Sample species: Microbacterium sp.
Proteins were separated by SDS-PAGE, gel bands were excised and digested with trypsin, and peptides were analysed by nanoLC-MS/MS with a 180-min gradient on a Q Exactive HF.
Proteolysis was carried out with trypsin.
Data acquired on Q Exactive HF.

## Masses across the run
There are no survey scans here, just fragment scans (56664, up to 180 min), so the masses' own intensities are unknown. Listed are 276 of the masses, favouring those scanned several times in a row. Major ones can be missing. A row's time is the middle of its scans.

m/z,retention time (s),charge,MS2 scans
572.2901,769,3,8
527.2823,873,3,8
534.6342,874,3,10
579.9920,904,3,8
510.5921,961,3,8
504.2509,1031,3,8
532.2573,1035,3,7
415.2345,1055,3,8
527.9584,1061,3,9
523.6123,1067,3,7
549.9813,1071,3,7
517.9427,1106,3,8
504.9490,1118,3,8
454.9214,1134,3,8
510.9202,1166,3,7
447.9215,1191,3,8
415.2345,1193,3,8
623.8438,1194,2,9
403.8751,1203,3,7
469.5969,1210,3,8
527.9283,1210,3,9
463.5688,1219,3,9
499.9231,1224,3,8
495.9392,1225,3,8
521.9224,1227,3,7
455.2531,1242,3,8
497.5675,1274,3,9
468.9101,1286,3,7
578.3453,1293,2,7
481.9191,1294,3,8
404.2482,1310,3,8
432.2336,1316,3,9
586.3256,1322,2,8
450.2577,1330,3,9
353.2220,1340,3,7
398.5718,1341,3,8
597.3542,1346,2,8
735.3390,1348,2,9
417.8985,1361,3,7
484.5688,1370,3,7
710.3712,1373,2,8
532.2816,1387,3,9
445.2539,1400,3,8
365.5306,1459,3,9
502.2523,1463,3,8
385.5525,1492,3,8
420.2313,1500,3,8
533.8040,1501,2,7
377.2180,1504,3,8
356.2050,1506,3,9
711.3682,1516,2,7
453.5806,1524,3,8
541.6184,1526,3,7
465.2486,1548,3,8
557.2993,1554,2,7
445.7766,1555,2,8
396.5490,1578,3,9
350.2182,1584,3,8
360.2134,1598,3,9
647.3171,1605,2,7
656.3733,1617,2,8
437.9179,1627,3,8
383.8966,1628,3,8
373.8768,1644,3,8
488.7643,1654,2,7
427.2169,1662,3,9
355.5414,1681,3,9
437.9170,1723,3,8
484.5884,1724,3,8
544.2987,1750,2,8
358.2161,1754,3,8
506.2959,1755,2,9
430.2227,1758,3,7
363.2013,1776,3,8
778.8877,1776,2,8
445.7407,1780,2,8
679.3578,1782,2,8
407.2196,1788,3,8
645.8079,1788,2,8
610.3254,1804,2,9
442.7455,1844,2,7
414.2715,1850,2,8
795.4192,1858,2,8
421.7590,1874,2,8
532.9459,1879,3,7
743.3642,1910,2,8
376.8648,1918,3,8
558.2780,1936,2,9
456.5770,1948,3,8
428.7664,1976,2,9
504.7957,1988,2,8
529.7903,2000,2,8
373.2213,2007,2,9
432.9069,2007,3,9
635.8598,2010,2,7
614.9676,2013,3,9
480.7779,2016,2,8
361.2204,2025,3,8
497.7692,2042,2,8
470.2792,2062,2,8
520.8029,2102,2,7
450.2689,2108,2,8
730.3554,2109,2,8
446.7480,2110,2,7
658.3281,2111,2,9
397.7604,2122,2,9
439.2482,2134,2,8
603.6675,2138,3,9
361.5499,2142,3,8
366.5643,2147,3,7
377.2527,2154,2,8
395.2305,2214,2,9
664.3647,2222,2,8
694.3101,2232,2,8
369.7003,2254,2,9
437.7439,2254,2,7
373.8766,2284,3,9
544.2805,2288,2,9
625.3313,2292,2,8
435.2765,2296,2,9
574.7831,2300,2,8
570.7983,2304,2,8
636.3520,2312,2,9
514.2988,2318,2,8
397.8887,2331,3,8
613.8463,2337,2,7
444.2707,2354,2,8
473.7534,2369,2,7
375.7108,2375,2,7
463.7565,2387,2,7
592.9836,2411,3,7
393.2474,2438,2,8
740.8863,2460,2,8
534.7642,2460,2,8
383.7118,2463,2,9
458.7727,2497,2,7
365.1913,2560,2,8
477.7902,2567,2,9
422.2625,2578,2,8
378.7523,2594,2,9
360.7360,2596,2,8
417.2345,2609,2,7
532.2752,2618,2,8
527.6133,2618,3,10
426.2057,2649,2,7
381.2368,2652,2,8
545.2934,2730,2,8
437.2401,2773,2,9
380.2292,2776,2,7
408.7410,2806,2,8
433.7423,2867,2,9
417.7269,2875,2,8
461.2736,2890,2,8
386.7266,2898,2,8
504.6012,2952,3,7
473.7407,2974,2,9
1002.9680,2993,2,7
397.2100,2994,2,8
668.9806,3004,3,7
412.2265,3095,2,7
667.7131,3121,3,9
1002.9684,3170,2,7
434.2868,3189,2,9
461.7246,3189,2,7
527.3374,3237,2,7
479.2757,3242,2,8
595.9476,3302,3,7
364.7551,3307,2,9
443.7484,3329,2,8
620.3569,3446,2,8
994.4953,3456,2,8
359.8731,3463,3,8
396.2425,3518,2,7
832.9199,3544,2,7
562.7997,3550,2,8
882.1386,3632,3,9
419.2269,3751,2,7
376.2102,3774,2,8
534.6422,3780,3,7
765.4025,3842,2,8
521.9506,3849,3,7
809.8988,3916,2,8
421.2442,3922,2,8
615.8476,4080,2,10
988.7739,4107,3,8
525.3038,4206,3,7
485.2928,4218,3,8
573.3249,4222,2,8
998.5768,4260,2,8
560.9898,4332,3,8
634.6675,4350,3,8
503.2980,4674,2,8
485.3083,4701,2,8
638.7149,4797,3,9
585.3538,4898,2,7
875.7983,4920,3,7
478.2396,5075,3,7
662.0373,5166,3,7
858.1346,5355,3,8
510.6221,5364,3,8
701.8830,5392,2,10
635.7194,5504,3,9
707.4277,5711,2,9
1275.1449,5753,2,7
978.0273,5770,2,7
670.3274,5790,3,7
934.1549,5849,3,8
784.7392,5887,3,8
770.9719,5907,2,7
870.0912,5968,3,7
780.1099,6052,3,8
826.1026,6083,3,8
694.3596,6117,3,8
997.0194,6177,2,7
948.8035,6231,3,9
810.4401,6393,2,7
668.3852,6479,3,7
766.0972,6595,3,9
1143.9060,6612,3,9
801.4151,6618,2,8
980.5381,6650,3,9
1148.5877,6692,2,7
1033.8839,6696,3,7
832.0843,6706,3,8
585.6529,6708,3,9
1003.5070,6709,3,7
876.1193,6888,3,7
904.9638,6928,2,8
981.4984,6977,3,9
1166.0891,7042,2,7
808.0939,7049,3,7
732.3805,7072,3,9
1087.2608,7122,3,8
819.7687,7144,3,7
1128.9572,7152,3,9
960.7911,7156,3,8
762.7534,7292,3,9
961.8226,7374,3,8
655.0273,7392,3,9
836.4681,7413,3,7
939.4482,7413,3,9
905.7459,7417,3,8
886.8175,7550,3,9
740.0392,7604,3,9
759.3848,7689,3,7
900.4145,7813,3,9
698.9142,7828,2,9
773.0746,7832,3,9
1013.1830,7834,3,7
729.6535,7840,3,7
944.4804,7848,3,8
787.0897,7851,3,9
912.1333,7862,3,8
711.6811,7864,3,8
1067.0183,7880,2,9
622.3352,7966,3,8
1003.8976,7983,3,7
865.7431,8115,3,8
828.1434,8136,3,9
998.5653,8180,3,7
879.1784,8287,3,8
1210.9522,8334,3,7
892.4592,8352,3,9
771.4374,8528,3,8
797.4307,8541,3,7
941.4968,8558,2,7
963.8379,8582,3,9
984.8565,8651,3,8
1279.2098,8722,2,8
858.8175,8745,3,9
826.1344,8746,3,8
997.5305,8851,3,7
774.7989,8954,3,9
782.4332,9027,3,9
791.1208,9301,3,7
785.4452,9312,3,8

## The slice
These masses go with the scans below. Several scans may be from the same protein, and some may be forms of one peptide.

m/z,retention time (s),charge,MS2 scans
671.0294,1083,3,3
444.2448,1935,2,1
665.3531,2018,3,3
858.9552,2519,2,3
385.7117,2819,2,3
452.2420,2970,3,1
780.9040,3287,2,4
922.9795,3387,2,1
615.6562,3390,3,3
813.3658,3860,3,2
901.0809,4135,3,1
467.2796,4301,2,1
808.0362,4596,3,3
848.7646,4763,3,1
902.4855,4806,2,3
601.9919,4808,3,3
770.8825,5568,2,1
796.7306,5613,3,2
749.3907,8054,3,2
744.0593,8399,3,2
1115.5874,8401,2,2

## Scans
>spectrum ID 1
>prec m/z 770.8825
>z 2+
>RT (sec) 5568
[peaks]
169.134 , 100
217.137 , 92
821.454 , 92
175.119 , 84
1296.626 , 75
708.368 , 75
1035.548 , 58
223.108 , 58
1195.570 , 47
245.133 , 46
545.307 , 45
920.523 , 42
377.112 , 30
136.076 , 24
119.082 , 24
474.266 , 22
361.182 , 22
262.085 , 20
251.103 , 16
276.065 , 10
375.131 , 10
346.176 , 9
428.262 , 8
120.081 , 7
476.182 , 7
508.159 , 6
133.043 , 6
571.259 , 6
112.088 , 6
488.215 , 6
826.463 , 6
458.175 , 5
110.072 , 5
Interpretation: LMTC[Carbamidomethyl]DVLYALADR [confident]
From: Beta-lactamase family protein (F6W70_00545, A0AAD3X2K9, Microbacterium maritypicum)
Identified fragments:
112.088 imm. R-17
133.043 imm. C(cam)
136.076 imm. Y
175.119 y1
217.137 a2
245.133 b2
262.085 int TC[Carbamidomethyl]
276.065 int C[Carbamidomethyl]D
346.176 b3
361.182 y3
375.131 int C[Carbamidomethyl]DV
377.112 int TC[Carbamidomethyl]D
474.266 y4
476.182 int TC[Carbamidomethyl]DV
488.215 int C[Carbamidomethyl]DVL
545.307 y5
708.368 y6
821.454 y7
920.523 y8
1035.548 y9
1195.570 y10
1296.626 y11

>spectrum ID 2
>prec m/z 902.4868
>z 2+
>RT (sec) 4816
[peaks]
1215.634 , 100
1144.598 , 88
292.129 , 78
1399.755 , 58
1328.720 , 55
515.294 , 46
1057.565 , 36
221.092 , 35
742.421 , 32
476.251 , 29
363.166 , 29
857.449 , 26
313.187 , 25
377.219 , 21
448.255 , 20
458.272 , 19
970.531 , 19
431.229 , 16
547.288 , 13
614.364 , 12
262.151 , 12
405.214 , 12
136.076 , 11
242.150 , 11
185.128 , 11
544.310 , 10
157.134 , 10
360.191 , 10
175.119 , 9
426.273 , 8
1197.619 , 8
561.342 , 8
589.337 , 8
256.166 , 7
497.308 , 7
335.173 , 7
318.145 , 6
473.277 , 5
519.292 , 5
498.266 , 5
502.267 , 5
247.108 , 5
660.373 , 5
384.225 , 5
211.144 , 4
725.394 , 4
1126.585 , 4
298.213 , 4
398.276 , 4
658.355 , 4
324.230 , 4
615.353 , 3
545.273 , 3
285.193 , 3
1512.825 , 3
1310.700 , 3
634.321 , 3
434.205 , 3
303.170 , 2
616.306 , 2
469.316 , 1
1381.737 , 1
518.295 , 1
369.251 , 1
Interpretation: YGAIALASSLDQVGPVSR [confident]
From: Glutamyl-tRNA(Gln) amidotransferase subunit A (gatA, A0AAD3X4W2, Microbacterium maritypicum)
Identified fragments:
136.076 imm. Y
157.134 int AI-28
175.119 y1
185.128 int AI
221.092 b2
242.150 int GAI
256.166 int AIA
262.151 y2
292.129 b3
298.213 int IAL
313.187 int GAIA
369.251 int AIAL
377.219 a4
405.214 b4
448.255 a5
458.272 y4
476.251 b5
498.266 y5-17
515.294 y5
561.342 a6
589.337 b6
614.364 y6
660.373 b7
725.394 y7-17
742.421 y7
857.449 y8
970.531 y9
1057.565 y10
1126.585 y11-18
1144.598 y11
1197.619 y12-18
1215.634 y12
1310.700 y13-18
1328.720 y13
1381.737 y14-18
1399.755 y14

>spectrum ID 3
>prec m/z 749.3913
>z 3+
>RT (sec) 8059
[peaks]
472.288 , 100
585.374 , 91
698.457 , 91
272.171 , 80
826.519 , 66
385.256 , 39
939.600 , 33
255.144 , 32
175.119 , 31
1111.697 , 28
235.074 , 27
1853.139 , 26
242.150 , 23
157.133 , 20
Interpretation: SM[Oxidation]SVDEIDLETALQLLSLPR [confident]
Identified fragments:
175.119 y1
235.074 b2
242.150 int LQ
255.144 y2-17
272.171 y2
385.256 y3
472.288 y4
585.374 y5
698.457 y6
826.519 y7
939.600 y8
1111.697 y10

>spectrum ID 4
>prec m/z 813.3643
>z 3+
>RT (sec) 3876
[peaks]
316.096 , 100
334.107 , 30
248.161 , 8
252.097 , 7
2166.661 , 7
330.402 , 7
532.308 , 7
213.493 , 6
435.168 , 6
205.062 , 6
Interpretation: EGM[Oxidation]FPPIVMDEERDDEGNITK [possible]
Identified fragments:
248.161 y2
316.096 b3-18
334.107 b3
532.308 y5

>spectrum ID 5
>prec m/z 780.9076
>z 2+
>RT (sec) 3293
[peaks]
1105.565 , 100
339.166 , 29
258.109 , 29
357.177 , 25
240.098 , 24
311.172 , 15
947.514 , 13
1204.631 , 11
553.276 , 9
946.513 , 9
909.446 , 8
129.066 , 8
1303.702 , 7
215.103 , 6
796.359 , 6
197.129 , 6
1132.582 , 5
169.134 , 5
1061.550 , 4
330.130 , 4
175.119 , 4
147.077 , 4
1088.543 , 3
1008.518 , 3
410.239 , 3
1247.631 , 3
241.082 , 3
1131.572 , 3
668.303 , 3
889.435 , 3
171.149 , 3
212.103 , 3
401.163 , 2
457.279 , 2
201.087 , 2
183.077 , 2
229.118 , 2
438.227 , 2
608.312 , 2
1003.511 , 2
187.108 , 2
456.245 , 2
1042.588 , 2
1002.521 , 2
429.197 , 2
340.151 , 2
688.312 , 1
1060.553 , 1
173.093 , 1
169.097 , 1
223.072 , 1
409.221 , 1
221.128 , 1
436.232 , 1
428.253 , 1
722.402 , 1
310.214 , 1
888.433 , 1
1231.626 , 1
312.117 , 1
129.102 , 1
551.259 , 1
Interpretation: EQVVPVIQDTYNR [likely]; alternatively EQVVPVLQDTYNR [unlikely]
From: DNA helicase (NMQ05_00105, A0ACD4B6D4, Microbacterium maritypicum)
Identified fragments, taking the likeliest candidate:
169.134 int VP-28
175.119 y1
197.129 int VP
240.098 b2-18
241.082 b2-17
258.109 b2
310.214 int PVI
339.166 b3-18
340.151 b3-17
357.177 b3
428.253 a4
456.245 b4
553.276 y4
668.303 y5
796.359 y6
909.446 y7
1088.543 y9-17
1105.565 y9
1204.631 y10
1303.702 y11

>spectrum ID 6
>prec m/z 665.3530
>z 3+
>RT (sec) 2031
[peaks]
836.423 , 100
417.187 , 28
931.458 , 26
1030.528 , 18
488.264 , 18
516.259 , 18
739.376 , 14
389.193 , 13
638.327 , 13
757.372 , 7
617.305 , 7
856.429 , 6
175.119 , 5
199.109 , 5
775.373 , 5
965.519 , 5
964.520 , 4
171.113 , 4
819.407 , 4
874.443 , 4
Interpretation: [Gln->pyro-Glu]-QPAHVTGTVGVKPTYGGVSR [confident]
From: Glutamyl-tRNA(Gln) amidotransferase subunit A (gatA, A0AAD3X4W2, Microbacterium maritypicum)
Identified fragments:
171.113 int PT-28
175.119 y1
199.109 int PT
389.193 a4
417.187 b4
488.264 a5
516.259 b5
617.305 b6
638.327 y6
739.376 y7
757.372 b8-18
775.373 b8
819.407 y8-17
836.423 y8
856.429 b9-18
874.443 b9
931.458 b10
964.520 y9
965.519 y9 M+1
1030.528 b11

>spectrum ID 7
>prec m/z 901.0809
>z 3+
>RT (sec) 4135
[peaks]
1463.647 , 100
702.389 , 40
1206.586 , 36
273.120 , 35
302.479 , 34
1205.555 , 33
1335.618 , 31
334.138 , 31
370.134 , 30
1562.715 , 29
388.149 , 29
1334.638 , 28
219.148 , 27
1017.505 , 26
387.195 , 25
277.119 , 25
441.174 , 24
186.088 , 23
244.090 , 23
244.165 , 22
Interpretation: SGQDAFVFESAVEESTDAESGSARPK [probable]
Identified fragments:
186.088 int GQ
244.165 y2
273.120 b3
277.119 int FE
334.138 int DAF
370.134 b4-18
388.149 b4
441.174 b5-18
702.389 y7
1017.505 y10
1205.555 y12
1334.638 y13
1463.647 y14
1562.715 y15

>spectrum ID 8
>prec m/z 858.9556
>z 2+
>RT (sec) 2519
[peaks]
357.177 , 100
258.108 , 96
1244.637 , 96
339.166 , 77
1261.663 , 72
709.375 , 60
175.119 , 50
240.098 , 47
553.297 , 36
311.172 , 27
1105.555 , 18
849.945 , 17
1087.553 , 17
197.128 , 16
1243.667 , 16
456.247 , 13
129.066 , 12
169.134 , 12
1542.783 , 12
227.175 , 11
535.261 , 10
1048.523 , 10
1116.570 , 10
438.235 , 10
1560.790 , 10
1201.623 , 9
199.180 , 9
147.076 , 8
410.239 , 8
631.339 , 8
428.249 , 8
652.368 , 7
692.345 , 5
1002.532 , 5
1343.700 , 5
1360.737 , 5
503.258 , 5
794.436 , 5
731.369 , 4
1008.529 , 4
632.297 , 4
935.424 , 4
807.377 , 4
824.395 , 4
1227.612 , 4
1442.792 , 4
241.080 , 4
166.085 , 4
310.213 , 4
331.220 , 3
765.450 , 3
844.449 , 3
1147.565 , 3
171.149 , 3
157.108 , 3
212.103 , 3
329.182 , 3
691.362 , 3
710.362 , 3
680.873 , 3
Interpretation: EQVVPVIQDTYNRR [likely]; alternatively EQVVPVLQDTYNRR [unlikely]
From: DNA helicase (NMQ05_00105, A0ACD4B6D4, Microbacterium maritypicum)
Identified fragments, taking the likeliest candidate:
157.108 y1-18
169.134 int VP-28
175.119 y1
197.128 int VP
240.098 b2-18
241.080 b2-17
258.108 b2
310.213 int PVI
329.182 a3
331.220 y2
339.166 b3-18
357.177 b3
428.249 a4
438.235 b4-18
456.247 b4
535.261 int TYNR
553.297 b5
631.339 y10^2+
652.368 b6
680.873 y11^2+
691.362 y5-18
692.345 y5-17
709.375 y5
765.450 b7
794.436 y13^2+
807.377 y6-17
824.395 y6
849.945 parent-18^2+
935.424 y7-17
1008.529 b9
1048.523 y8-17
1147.565 y9-17
1243.667 y10-18
1244.637 y10-17
1261.663 y10
1343.700 y11-17
1360.737 y11
1442.792 y12-17
1542.783 b13

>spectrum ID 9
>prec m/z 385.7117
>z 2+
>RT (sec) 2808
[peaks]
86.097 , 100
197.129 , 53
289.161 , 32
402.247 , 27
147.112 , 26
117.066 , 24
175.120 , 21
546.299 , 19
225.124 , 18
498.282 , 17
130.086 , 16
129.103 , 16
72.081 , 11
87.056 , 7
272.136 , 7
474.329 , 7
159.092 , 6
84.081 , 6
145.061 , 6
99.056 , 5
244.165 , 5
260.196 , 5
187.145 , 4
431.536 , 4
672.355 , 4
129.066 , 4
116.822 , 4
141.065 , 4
Interpretation: [Gln->pyro-Glu]-QLGSLNR [possible]; alternatively [Gln->pyro-Glu]-QLGSINR [possible]
From: DNA helicase (NMQ05_00105, A0ACD4B6D4, Microbacterium maritypicum)
Identified fragments, taking the likeliest candidate:
86.097 imm. L/I
87.056 imm. N
117.066 int GS-28
145.061 int GS
175.120 y1
197.129 a2
225.124 b2
272.136 y2-17
289.161 y2
402.247 y3
546.299 y5

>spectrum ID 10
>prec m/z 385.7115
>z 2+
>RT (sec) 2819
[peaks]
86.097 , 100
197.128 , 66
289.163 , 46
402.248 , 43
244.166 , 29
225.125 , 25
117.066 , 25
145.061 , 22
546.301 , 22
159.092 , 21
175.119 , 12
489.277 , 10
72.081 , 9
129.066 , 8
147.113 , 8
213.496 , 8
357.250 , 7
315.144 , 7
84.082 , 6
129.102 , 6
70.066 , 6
Interpretation: [Gln->pyro-Glu]-QLGSLNR [possible]; alternatively [Gln->pyro-Glu]-QLGSINR [possible]
From: DNA helicase (NMQ05_00105, A0ACD4B6D4, Microbacterium maritypicum)
Identified fragments, taking the likeliest candidate:
86.097 imm. L/I
117.066 int GS-28
145.061 int GS
175.119 y1
197.128 a2
225.125 b2
289.163 y2
402.248 y3
489.277 y4
546.301 y5

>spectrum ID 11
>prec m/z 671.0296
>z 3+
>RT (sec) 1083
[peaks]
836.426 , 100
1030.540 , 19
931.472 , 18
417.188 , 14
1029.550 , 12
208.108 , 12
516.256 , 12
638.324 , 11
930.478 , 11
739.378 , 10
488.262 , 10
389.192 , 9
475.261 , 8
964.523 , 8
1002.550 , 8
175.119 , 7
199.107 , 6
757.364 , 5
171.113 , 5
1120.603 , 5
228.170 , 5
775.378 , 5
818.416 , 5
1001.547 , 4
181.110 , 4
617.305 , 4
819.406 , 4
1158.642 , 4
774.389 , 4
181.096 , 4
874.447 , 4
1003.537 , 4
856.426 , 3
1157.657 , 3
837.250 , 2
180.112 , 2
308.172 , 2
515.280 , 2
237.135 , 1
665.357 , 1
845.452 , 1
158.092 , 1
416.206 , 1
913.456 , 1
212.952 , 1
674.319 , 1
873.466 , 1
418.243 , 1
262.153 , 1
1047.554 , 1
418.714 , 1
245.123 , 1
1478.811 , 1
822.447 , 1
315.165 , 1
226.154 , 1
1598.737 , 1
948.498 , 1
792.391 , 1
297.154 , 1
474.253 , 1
Relative to scan 6, the neutral mass is about 17.03 Da heavier. Shared peaks include that scan's y1, y6, y7, y8 and y9. Shifted by that mass: that scan's b8 to 792.391, b10 to 948.498, b11 to 1047.554.
Interpretation: QPAHVTGTVGVKPTYGGVSR [confident]
From: Glutamyl-tRNA(Gln) amidotransferase subunit A (gatA, A0AAD3X4W2, Microbacterium maritypicum)
Identified fragments:
158.092 y1-17
171.113 int PT-28
175.119 y1
181.096 int PT-18
199.107 int PT
208.108 b2-18
226.154 int KP
228.170 int VK
237.135 int HV
245.123 y2-17
262.153 y2
297.154 b3
308.172 int AHV
315.165 int GTVG
416.206 b4-18
417.188 b4-17
418.243 y4
418.714 y8^2+
474.253 y9-17^2+
475.261 y5
515.280 b5-18
516.256 b5-17
617.305 b6-17
638.324 y6
665.357 parent-17^3+
674.319 b7-17
739.378 y7
774.389 b8-18
775.378 b8-17
792.391 b8
818.416 y8-18
819.406 y8-17
836.426 y8
873.466 b9-18
874.447 b9-17
930.478 b10-18
931.472 b10-17
948.498 b10
964.523 y9
1029.550 b11-18
1030.540 b11-17
1047.554 b11
1120.603 y11
1157.657 b12-18
1158.642 b12-17
1478.811 y15

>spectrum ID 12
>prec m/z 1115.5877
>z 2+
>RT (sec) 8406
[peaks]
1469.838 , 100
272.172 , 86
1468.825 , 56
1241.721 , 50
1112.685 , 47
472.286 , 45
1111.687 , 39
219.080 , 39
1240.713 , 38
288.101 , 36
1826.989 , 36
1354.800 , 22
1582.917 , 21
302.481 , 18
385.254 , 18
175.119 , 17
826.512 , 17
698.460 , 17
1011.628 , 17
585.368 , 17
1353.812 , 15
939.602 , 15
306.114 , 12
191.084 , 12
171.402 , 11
Against scan 3, this peptide measures about 15.99 Da lighter. Shared peaks include scan 3's y2, y3, y4, y5, y6, y7, y8 and y10. Moved by the same mass: scan 3's b2 to 219.080.
Interpretation: SMSVDEIDLETALQLLSLPR [confident]
Identified fragments:
175.119 y1
191.084 a2
219.080 b2
272.172 y2
288.101 b3-18
306.114 b3
385.254 y3
472.286 y4
585.368 y5
698.460 y6
826.512 y7
939.602 y8
1111.687 y10
1112.685 y10 M+1
1240.713 y11
1241.721 y11 M+1
1353.812 y12
1468.825 y13
1469.838 y13 M+1

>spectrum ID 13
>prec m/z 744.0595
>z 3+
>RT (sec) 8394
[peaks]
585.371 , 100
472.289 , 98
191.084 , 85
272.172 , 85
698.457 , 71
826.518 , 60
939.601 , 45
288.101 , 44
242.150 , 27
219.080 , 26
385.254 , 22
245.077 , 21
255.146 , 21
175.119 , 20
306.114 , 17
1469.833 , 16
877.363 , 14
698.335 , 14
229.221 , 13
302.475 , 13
The same neutral mass as scan 12, at another charge and at about the same time. The peaks in common include scan 12's y1, y2, y3, y4, y5, y6, y7 and y8.
Interpretation: SMSVDEIDLETALQLLSLPR [confident]
Identified fragments:
175.119 y1
191.084 a2
219.080 b2
242.150 int LQ
245.077 int DE
255.146 y2-17
272.172 y2
288.101 b3-18
306.114 b3
385.254 y3
472.289 y4
585.371 y5
698.457 y6
826.518 y7
877.363 b8
939.601 y8

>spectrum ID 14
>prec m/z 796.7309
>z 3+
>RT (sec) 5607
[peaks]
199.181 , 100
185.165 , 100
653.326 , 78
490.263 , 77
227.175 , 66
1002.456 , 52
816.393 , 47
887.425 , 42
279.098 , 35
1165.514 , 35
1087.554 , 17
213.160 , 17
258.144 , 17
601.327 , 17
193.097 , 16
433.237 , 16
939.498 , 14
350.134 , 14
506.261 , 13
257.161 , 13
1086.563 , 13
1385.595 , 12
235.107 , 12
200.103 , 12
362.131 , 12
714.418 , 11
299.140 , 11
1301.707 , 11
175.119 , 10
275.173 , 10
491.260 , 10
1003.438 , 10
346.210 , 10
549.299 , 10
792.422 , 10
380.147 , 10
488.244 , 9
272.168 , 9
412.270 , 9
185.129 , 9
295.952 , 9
Interpretation: IILGTYALSAGYYDAYYGSAQK [confident]
From: Glutamyl-tRNA(Gln) amidotransferase subunit A (gatA, A0AAD3X4W2, Microbacterium maritypicum)
Identified fragments:
185.129 int AL
199.181 a2
200.103 int AQ
227.175 b2
235.107 int YA
257.161 y2-18
258.144 y2-17
275.173 y2
279.098 int YD
346.210 y3
350.134 int YDA
433.237 y4
490.263 y5
653.326 y6
714.418 b7-18
816.393 y7
887.425 y8
1002.456 y9
1165.514 y10
1385.595 y12

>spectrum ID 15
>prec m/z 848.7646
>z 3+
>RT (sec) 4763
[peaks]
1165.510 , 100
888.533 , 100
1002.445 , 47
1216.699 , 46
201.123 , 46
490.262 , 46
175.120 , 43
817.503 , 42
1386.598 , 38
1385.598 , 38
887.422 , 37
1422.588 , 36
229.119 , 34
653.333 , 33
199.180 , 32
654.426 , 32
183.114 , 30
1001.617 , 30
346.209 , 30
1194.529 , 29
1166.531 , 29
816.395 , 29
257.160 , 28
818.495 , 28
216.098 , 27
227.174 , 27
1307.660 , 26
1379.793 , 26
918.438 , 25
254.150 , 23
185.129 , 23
Against scan 14, the neutral mass is about 156.10 Da heavier. The peaks in common include that scan's y3, y5, y6, y7, y8, y9, y10 and y12.
Interpretation: RIILGTYALSAGYYDAYYGSAQK [confident]
From: Glutamyl-tRNA(Gln) amidotransferase subunit A (gatA, A0AAD3X4W2, Microbacterium maritypicum)
Identified fragments:
183.114 int LS-18
185.129 int AL
199.180 int II-28
201.123 int LS
216.098 int SAG
227.174 int II
257.160 y2-18
346.209 y3
490.262 y5
653.333 y6
654.426 b6
816.395 y7
817.503 b7
887.422 y8
888.533 b8
1001.617 b9
1002.445 y9
1165.510 y10
1216.699 b12
1379.793 b13
1385.598 y12
1386.598 y12 M+1

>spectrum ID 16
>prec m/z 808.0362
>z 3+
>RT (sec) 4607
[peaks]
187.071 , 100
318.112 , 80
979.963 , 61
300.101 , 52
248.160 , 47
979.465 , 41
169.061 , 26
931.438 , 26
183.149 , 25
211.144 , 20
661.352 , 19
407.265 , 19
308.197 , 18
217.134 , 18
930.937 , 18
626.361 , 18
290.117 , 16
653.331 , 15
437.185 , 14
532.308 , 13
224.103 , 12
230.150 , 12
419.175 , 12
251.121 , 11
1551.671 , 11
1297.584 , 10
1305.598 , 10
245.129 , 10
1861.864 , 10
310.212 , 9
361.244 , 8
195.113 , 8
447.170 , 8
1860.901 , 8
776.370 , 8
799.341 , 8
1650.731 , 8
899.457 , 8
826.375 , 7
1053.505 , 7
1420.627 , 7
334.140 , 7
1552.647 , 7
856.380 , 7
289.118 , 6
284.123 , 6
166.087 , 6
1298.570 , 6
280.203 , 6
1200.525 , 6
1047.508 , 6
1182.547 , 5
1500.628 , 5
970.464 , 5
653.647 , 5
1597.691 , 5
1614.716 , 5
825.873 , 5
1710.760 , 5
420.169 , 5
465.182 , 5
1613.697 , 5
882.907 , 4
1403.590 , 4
Interpretation: EGMFPPIVMDEERDDEGNITK [confident]
Identified fragments:
169.061 b2-18
183.149 int PI-28
187.071 b2
195.113 int PP
211.144 int PI
217.134 int FP-28
230.150 y2-18
245.129 int FP
248.160 y2
290.117 a3
300.101 b3-18
308.197 int PPI
310.212 int PIV
318.112 b3
361.244 y3
407.265 int PPIV
437.185 a4
447.170 b4-18
465.182 b4
532.308 y5
653.331 int PPIVMD
661.352 y6
776.370 y7
825.873 y14^2+
826.375 y14^2+ M+1
930.937 y16^2+
931.438 y16^2+ M+1
970.464 y17-18^2+
979.465 y17^2+
979.963 y17^2+ M+1
1047.508 y9
1305.598 y11
1403.590 y12-17
1420.627 y12
1551.671 y13
1650.731 y14

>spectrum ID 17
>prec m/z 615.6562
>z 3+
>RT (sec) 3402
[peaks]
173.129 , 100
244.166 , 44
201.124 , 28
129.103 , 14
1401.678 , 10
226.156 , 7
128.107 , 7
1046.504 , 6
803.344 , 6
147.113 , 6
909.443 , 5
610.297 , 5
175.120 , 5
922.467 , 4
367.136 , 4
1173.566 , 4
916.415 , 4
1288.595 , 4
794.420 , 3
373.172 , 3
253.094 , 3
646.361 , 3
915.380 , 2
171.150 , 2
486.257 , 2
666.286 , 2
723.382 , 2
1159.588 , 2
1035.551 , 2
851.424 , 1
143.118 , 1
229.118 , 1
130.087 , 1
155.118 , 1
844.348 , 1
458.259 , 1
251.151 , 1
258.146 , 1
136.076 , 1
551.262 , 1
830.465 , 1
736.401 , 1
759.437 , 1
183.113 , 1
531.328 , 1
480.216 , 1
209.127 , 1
Interpretation: TVLDSGLLHDAIGGHDPK [confident]
From: Glutamyl-tRNA(Gln) amidotransferase subunit A (gatA, A0AAD3X4W2, Microbacterium maritypicum)
Identified fragments:
129.103 y1-18
130.087 y1-17
147.113 y1
173.129 a2
183.113 b2-18
201.124 b2
226.156 y2-18
229.118 int LD
244.166 y2
251.151 int LH
253.094 int HD
258.146 int SGL
367.136 int GGHD
373.172 int LDSG
610.297 y6
723.382 y7
794.420 y8
909.443 y9
1046.504 y10
1159.588 y11

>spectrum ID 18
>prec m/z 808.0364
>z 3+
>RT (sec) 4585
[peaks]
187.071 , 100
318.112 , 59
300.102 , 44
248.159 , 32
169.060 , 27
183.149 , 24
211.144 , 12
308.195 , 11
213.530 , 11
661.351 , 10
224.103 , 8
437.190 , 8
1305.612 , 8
Same precursor as scan 16 and at about the same time. The peaks in common include scan 16's b2, b3, y2 and y6.
Interpretation: EGMFPPIVMDEERDDEGNITK [probable]
Identified fragments:
169.060 b2-18
183.149 int PI-28
187.071 b2
211.144 int PI
248.159 y2
300.102 b3-18
308.195 int PPI
318.112 b3
661.351 y6

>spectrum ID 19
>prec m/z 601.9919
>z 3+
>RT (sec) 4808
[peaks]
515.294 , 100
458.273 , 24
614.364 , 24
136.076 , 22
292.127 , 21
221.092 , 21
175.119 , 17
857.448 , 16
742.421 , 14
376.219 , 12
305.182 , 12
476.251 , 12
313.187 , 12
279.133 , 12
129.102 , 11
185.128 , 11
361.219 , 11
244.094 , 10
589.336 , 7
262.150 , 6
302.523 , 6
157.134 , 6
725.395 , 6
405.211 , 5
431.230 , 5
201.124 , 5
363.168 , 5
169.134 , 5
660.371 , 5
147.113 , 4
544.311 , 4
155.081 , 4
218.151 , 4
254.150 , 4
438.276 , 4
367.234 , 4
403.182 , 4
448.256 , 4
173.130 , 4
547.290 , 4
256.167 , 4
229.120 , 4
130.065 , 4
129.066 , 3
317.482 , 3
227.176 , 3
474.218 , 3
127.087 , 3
Same neutral mass as scan 2, at another charge and at about the same time. Recurring here: scan 2's b7, y1, y2, y4, y5, y6, y7 and y8.
Interpretation: YGAIALASSLDQVGPVSR [confident]
From: Glutamyl-tRNA(Gln) amidotransferase subunit A (gatA, A0AAD3X4W2, Microbacterium maritypicum)
Identified fragments:
127.087 int GP-28
129.066 int GA
136.076 imm. Y
155.081 int GP
157.134 int AI-28
173.130 int SL-28
175.119 y1
185.128 int AI
201.124 int SL
221.092 b2
229.120 int LD
244.094 int DQ
254.150 int VGP
256.167 int AIA
262.150 y2
292.127 b3
313.187 int GAIA
361.219 y3
403.182 int SSLD
405.211 b4
448.256 a5
458.273 y4
476.251 b5
515.294 y5
589.336 b6
614.364 y6
660.371 b7
725.395 y7-17
742.421 y7
857.448 y8

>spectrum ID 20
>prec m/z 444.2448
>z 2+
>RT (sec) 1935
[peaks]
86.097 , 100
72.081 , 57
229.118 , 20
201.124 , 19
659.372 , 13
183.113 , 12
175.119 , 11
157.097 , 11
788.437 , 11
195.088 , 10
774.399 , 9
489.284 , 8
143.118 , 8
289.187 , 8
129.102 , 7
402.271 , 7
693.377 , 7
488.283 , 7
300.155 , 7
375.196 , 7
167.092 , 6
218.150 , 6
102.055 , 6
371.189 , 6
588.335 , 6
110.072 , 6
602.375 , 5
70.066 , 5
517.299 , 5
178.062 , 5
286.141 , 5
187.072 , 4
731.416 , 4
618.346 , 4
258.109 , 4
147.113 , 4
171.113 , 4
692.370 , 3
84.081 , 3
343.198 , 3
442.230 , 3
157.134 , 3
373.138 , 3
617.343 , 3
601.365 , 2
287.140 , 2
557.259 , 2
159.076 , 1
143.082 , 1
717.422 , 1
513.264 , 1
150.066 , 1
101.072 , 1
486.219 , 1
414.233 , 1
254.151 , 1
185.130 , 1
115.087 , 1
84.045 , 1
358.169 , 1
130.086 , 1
Interpretation: LDAADLAAK [confident]
From: Glutamyl-tRNA(Gln) amidotransferase subunit A (gatA, A0AAD3X4W2, Microbacterium maritypicum)
Identified fragments:
84.081 imm. K-17
86.097 imm. L/I
115.087 int AA-28
129.102 y1-18
130.086 y1-17
143.082 int AA
147.113 y1
157.134 int LA-28
159.076 int DA-28
185.130 int LA
187.072 int DA
201.124 a2
218.150 y2
229.118 b2
258.109 int DAA
289.187 y3
300.155 b3
343.198 a4
371.189 b4
373.138 int DAAD
402.271 y4
486.219 b5
517.299 y5
588.335 y6
659.372 y7
774.399 y8

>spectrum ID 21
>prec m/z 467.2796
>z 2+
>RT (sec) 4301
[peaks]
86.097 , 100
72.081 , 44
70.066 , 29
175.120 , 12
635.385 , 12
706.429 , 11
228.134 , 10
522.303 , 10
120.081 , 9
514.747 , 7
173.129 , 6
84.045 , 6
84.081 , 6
Interpretation: GGIAIFLSR [confident]
From: DedA family protein (PWF71_07050, A0AAJ5VDU5, Microbacterium maritypicum)
Identified fragments:
86.097 imm. L/I
120.081 imm. F
175.120 y1
228.134 b3
522.303 y4
635.385 y5
706.429 y6

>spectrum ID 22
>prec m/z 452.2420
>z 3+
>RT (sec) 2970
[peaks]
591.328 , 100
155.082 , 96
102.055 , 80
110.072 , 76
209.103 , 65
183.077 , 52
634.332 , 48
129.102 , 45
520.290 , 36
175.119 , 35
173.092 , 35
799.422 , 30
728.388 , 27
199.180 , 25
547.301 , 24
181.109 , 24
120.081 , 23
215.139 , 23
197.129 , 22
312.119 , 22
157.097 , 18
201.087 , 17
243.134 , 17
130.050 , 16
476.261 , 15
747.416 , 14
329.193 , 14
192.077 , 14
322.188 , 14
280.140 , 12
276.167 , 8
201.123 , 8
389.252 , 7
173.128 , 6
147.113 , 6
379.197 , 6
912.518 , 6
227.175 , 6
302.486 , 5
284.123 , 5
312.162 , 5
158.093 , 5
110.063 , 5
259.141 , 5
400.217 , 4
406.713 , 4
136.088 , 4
Interpretation: EAELIAHAMLTR [confident]
Identified fragments:
102.055 a1
110.072 imm. H
158.093 y1-17
173.092 a2
175.119 y1
181.109 int AH-28
183.077 b2-18
197.129 int LT-18
199.180 int LI-28
201.087 b2
209.103 int AH
215.139 int LT
227.175 int LI
243.134 int EL
259.141 y2-17
276.167 y2
280.140 int AHA
312.119 b3-18
322.188 int IAH
389.252 y3
400.217 y7^2+
520.290 y4
591.328 y5
728.388 y6
799.422 y7
912.518 y8

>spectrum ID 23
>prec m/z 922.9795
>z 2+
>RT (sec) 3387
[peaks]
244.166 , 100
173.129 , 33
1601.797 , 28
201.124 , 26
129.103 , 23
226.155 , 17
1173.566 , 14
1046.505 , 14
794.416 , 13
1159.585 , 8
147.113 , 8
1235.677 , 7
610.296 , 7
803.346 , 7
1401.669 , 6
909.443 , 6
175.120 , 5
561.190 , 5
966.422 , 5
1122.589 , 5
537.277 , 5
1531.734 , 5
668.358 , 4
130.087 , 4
The same neutral mass as scan 17, at another charge and at about the same time. Recurring here: that scan's b2, y1, y2, y6, y8, y9, y10 and y11.
Interpretation: TVLDSGLLHDAIGGHDPK [confident]
From: Glutamyl-tRNA(Gln) amidotransferase subunit A (gatA, A0AAD3X4W2, Microbacterium maritypicum)
Identified fragments:
129.103 y1-18
130.087 y1-17
147.113 y1
173.129 a2
201.124 b2
226.155 y2-18
244.166 y2
610.296 y6
668.358 b7-18
794.416 y8
909.443 y9
1046.505 y10
1122.589 b11
1159.585 y11
1601.797 b16

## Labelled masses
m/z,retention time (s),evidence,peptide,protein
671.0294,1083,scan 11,QPAHVTGTVGVKPTYGGVSR,gatA
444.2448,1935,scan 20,LDAADLAAK,gatA
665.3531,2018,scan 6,[Gln->pyro-Glu]-QPAHVTGTVGVKPTYGGVSR,gatA
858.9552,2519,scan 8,EQVVPVIQDTYNRR (I or L uncertain),DNA helicase (A0ACD4B6D4)
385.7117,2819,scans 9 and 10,[Gln->pyro-Glu]-QLGSLNR (I or L uncertain),DNA helicase (A0ACD4B6D4)
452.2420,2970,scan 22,EAELIAHAMLTR,-
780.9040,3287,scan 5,EQVVPVIQDTYNR (I or L uncertain),DNA helicase (A0ACD4B6D4)
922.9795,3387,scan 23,TVLDSGLLHDAIGGHDPK,gatA
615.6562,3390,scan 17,TVLDSGLLHDAIGGHDPK,gatA
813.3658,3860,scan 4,EGM[Oxidation]FPPIVMDEERDDEGNITK (uncertain),-
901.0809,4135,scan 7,SGQDAFVFESAVEESTDAESGSARPK,-
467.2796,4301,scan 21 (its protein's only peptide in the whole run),GGIAIFLSR,DedA family protein (A0AAJ5VDU5) (rests on one peptide)
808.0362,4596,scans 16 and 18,EGMFPPIVMDEERDDEGNITK,-
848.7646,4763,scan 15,RIILGTYALSAGYYDAYYGSAQK,gatA
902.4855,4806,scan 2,YGAIALASSLDQVGPVSR,gatA
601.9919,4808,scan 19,YGAIALASSLDQVGPVSR,gatA
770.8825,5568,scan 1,LMTC[Carbamidomethyl]DVLYALADR,Beta-lactamase family protein (A0AAD3X2K9)
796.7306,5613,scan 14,IILGTYALSAGYYDAYYGSAQK,gatA
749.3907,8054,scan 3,SM[Oxidation]SVDEIDLETALQLLSLPR,-
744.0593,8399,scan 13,SMSVDEIDLETALQLLSLPR,-
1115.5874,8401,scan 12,SMSVDEIDLETALQLLSLPR,-

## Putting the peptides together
- Scans 2, 6, 11, 14, 15, 17, 19, 20 and 23: 6 peptides of Glutamyl-tRNA(Gln) amidotransferase subunit A (gatA, A0AAD3X4W2, Microbacterium maritypicum). These scans cover residues 7-15, 181-236 and 365-387 of its 505 residues.
- Scans 5, 8, 9 and 10: 3 peptides of DNA helicase (NMQ05_00105, A0ACD4B6D4, Microbacterium maritypicum). These scans cover residues 42-62 of its 166 residues.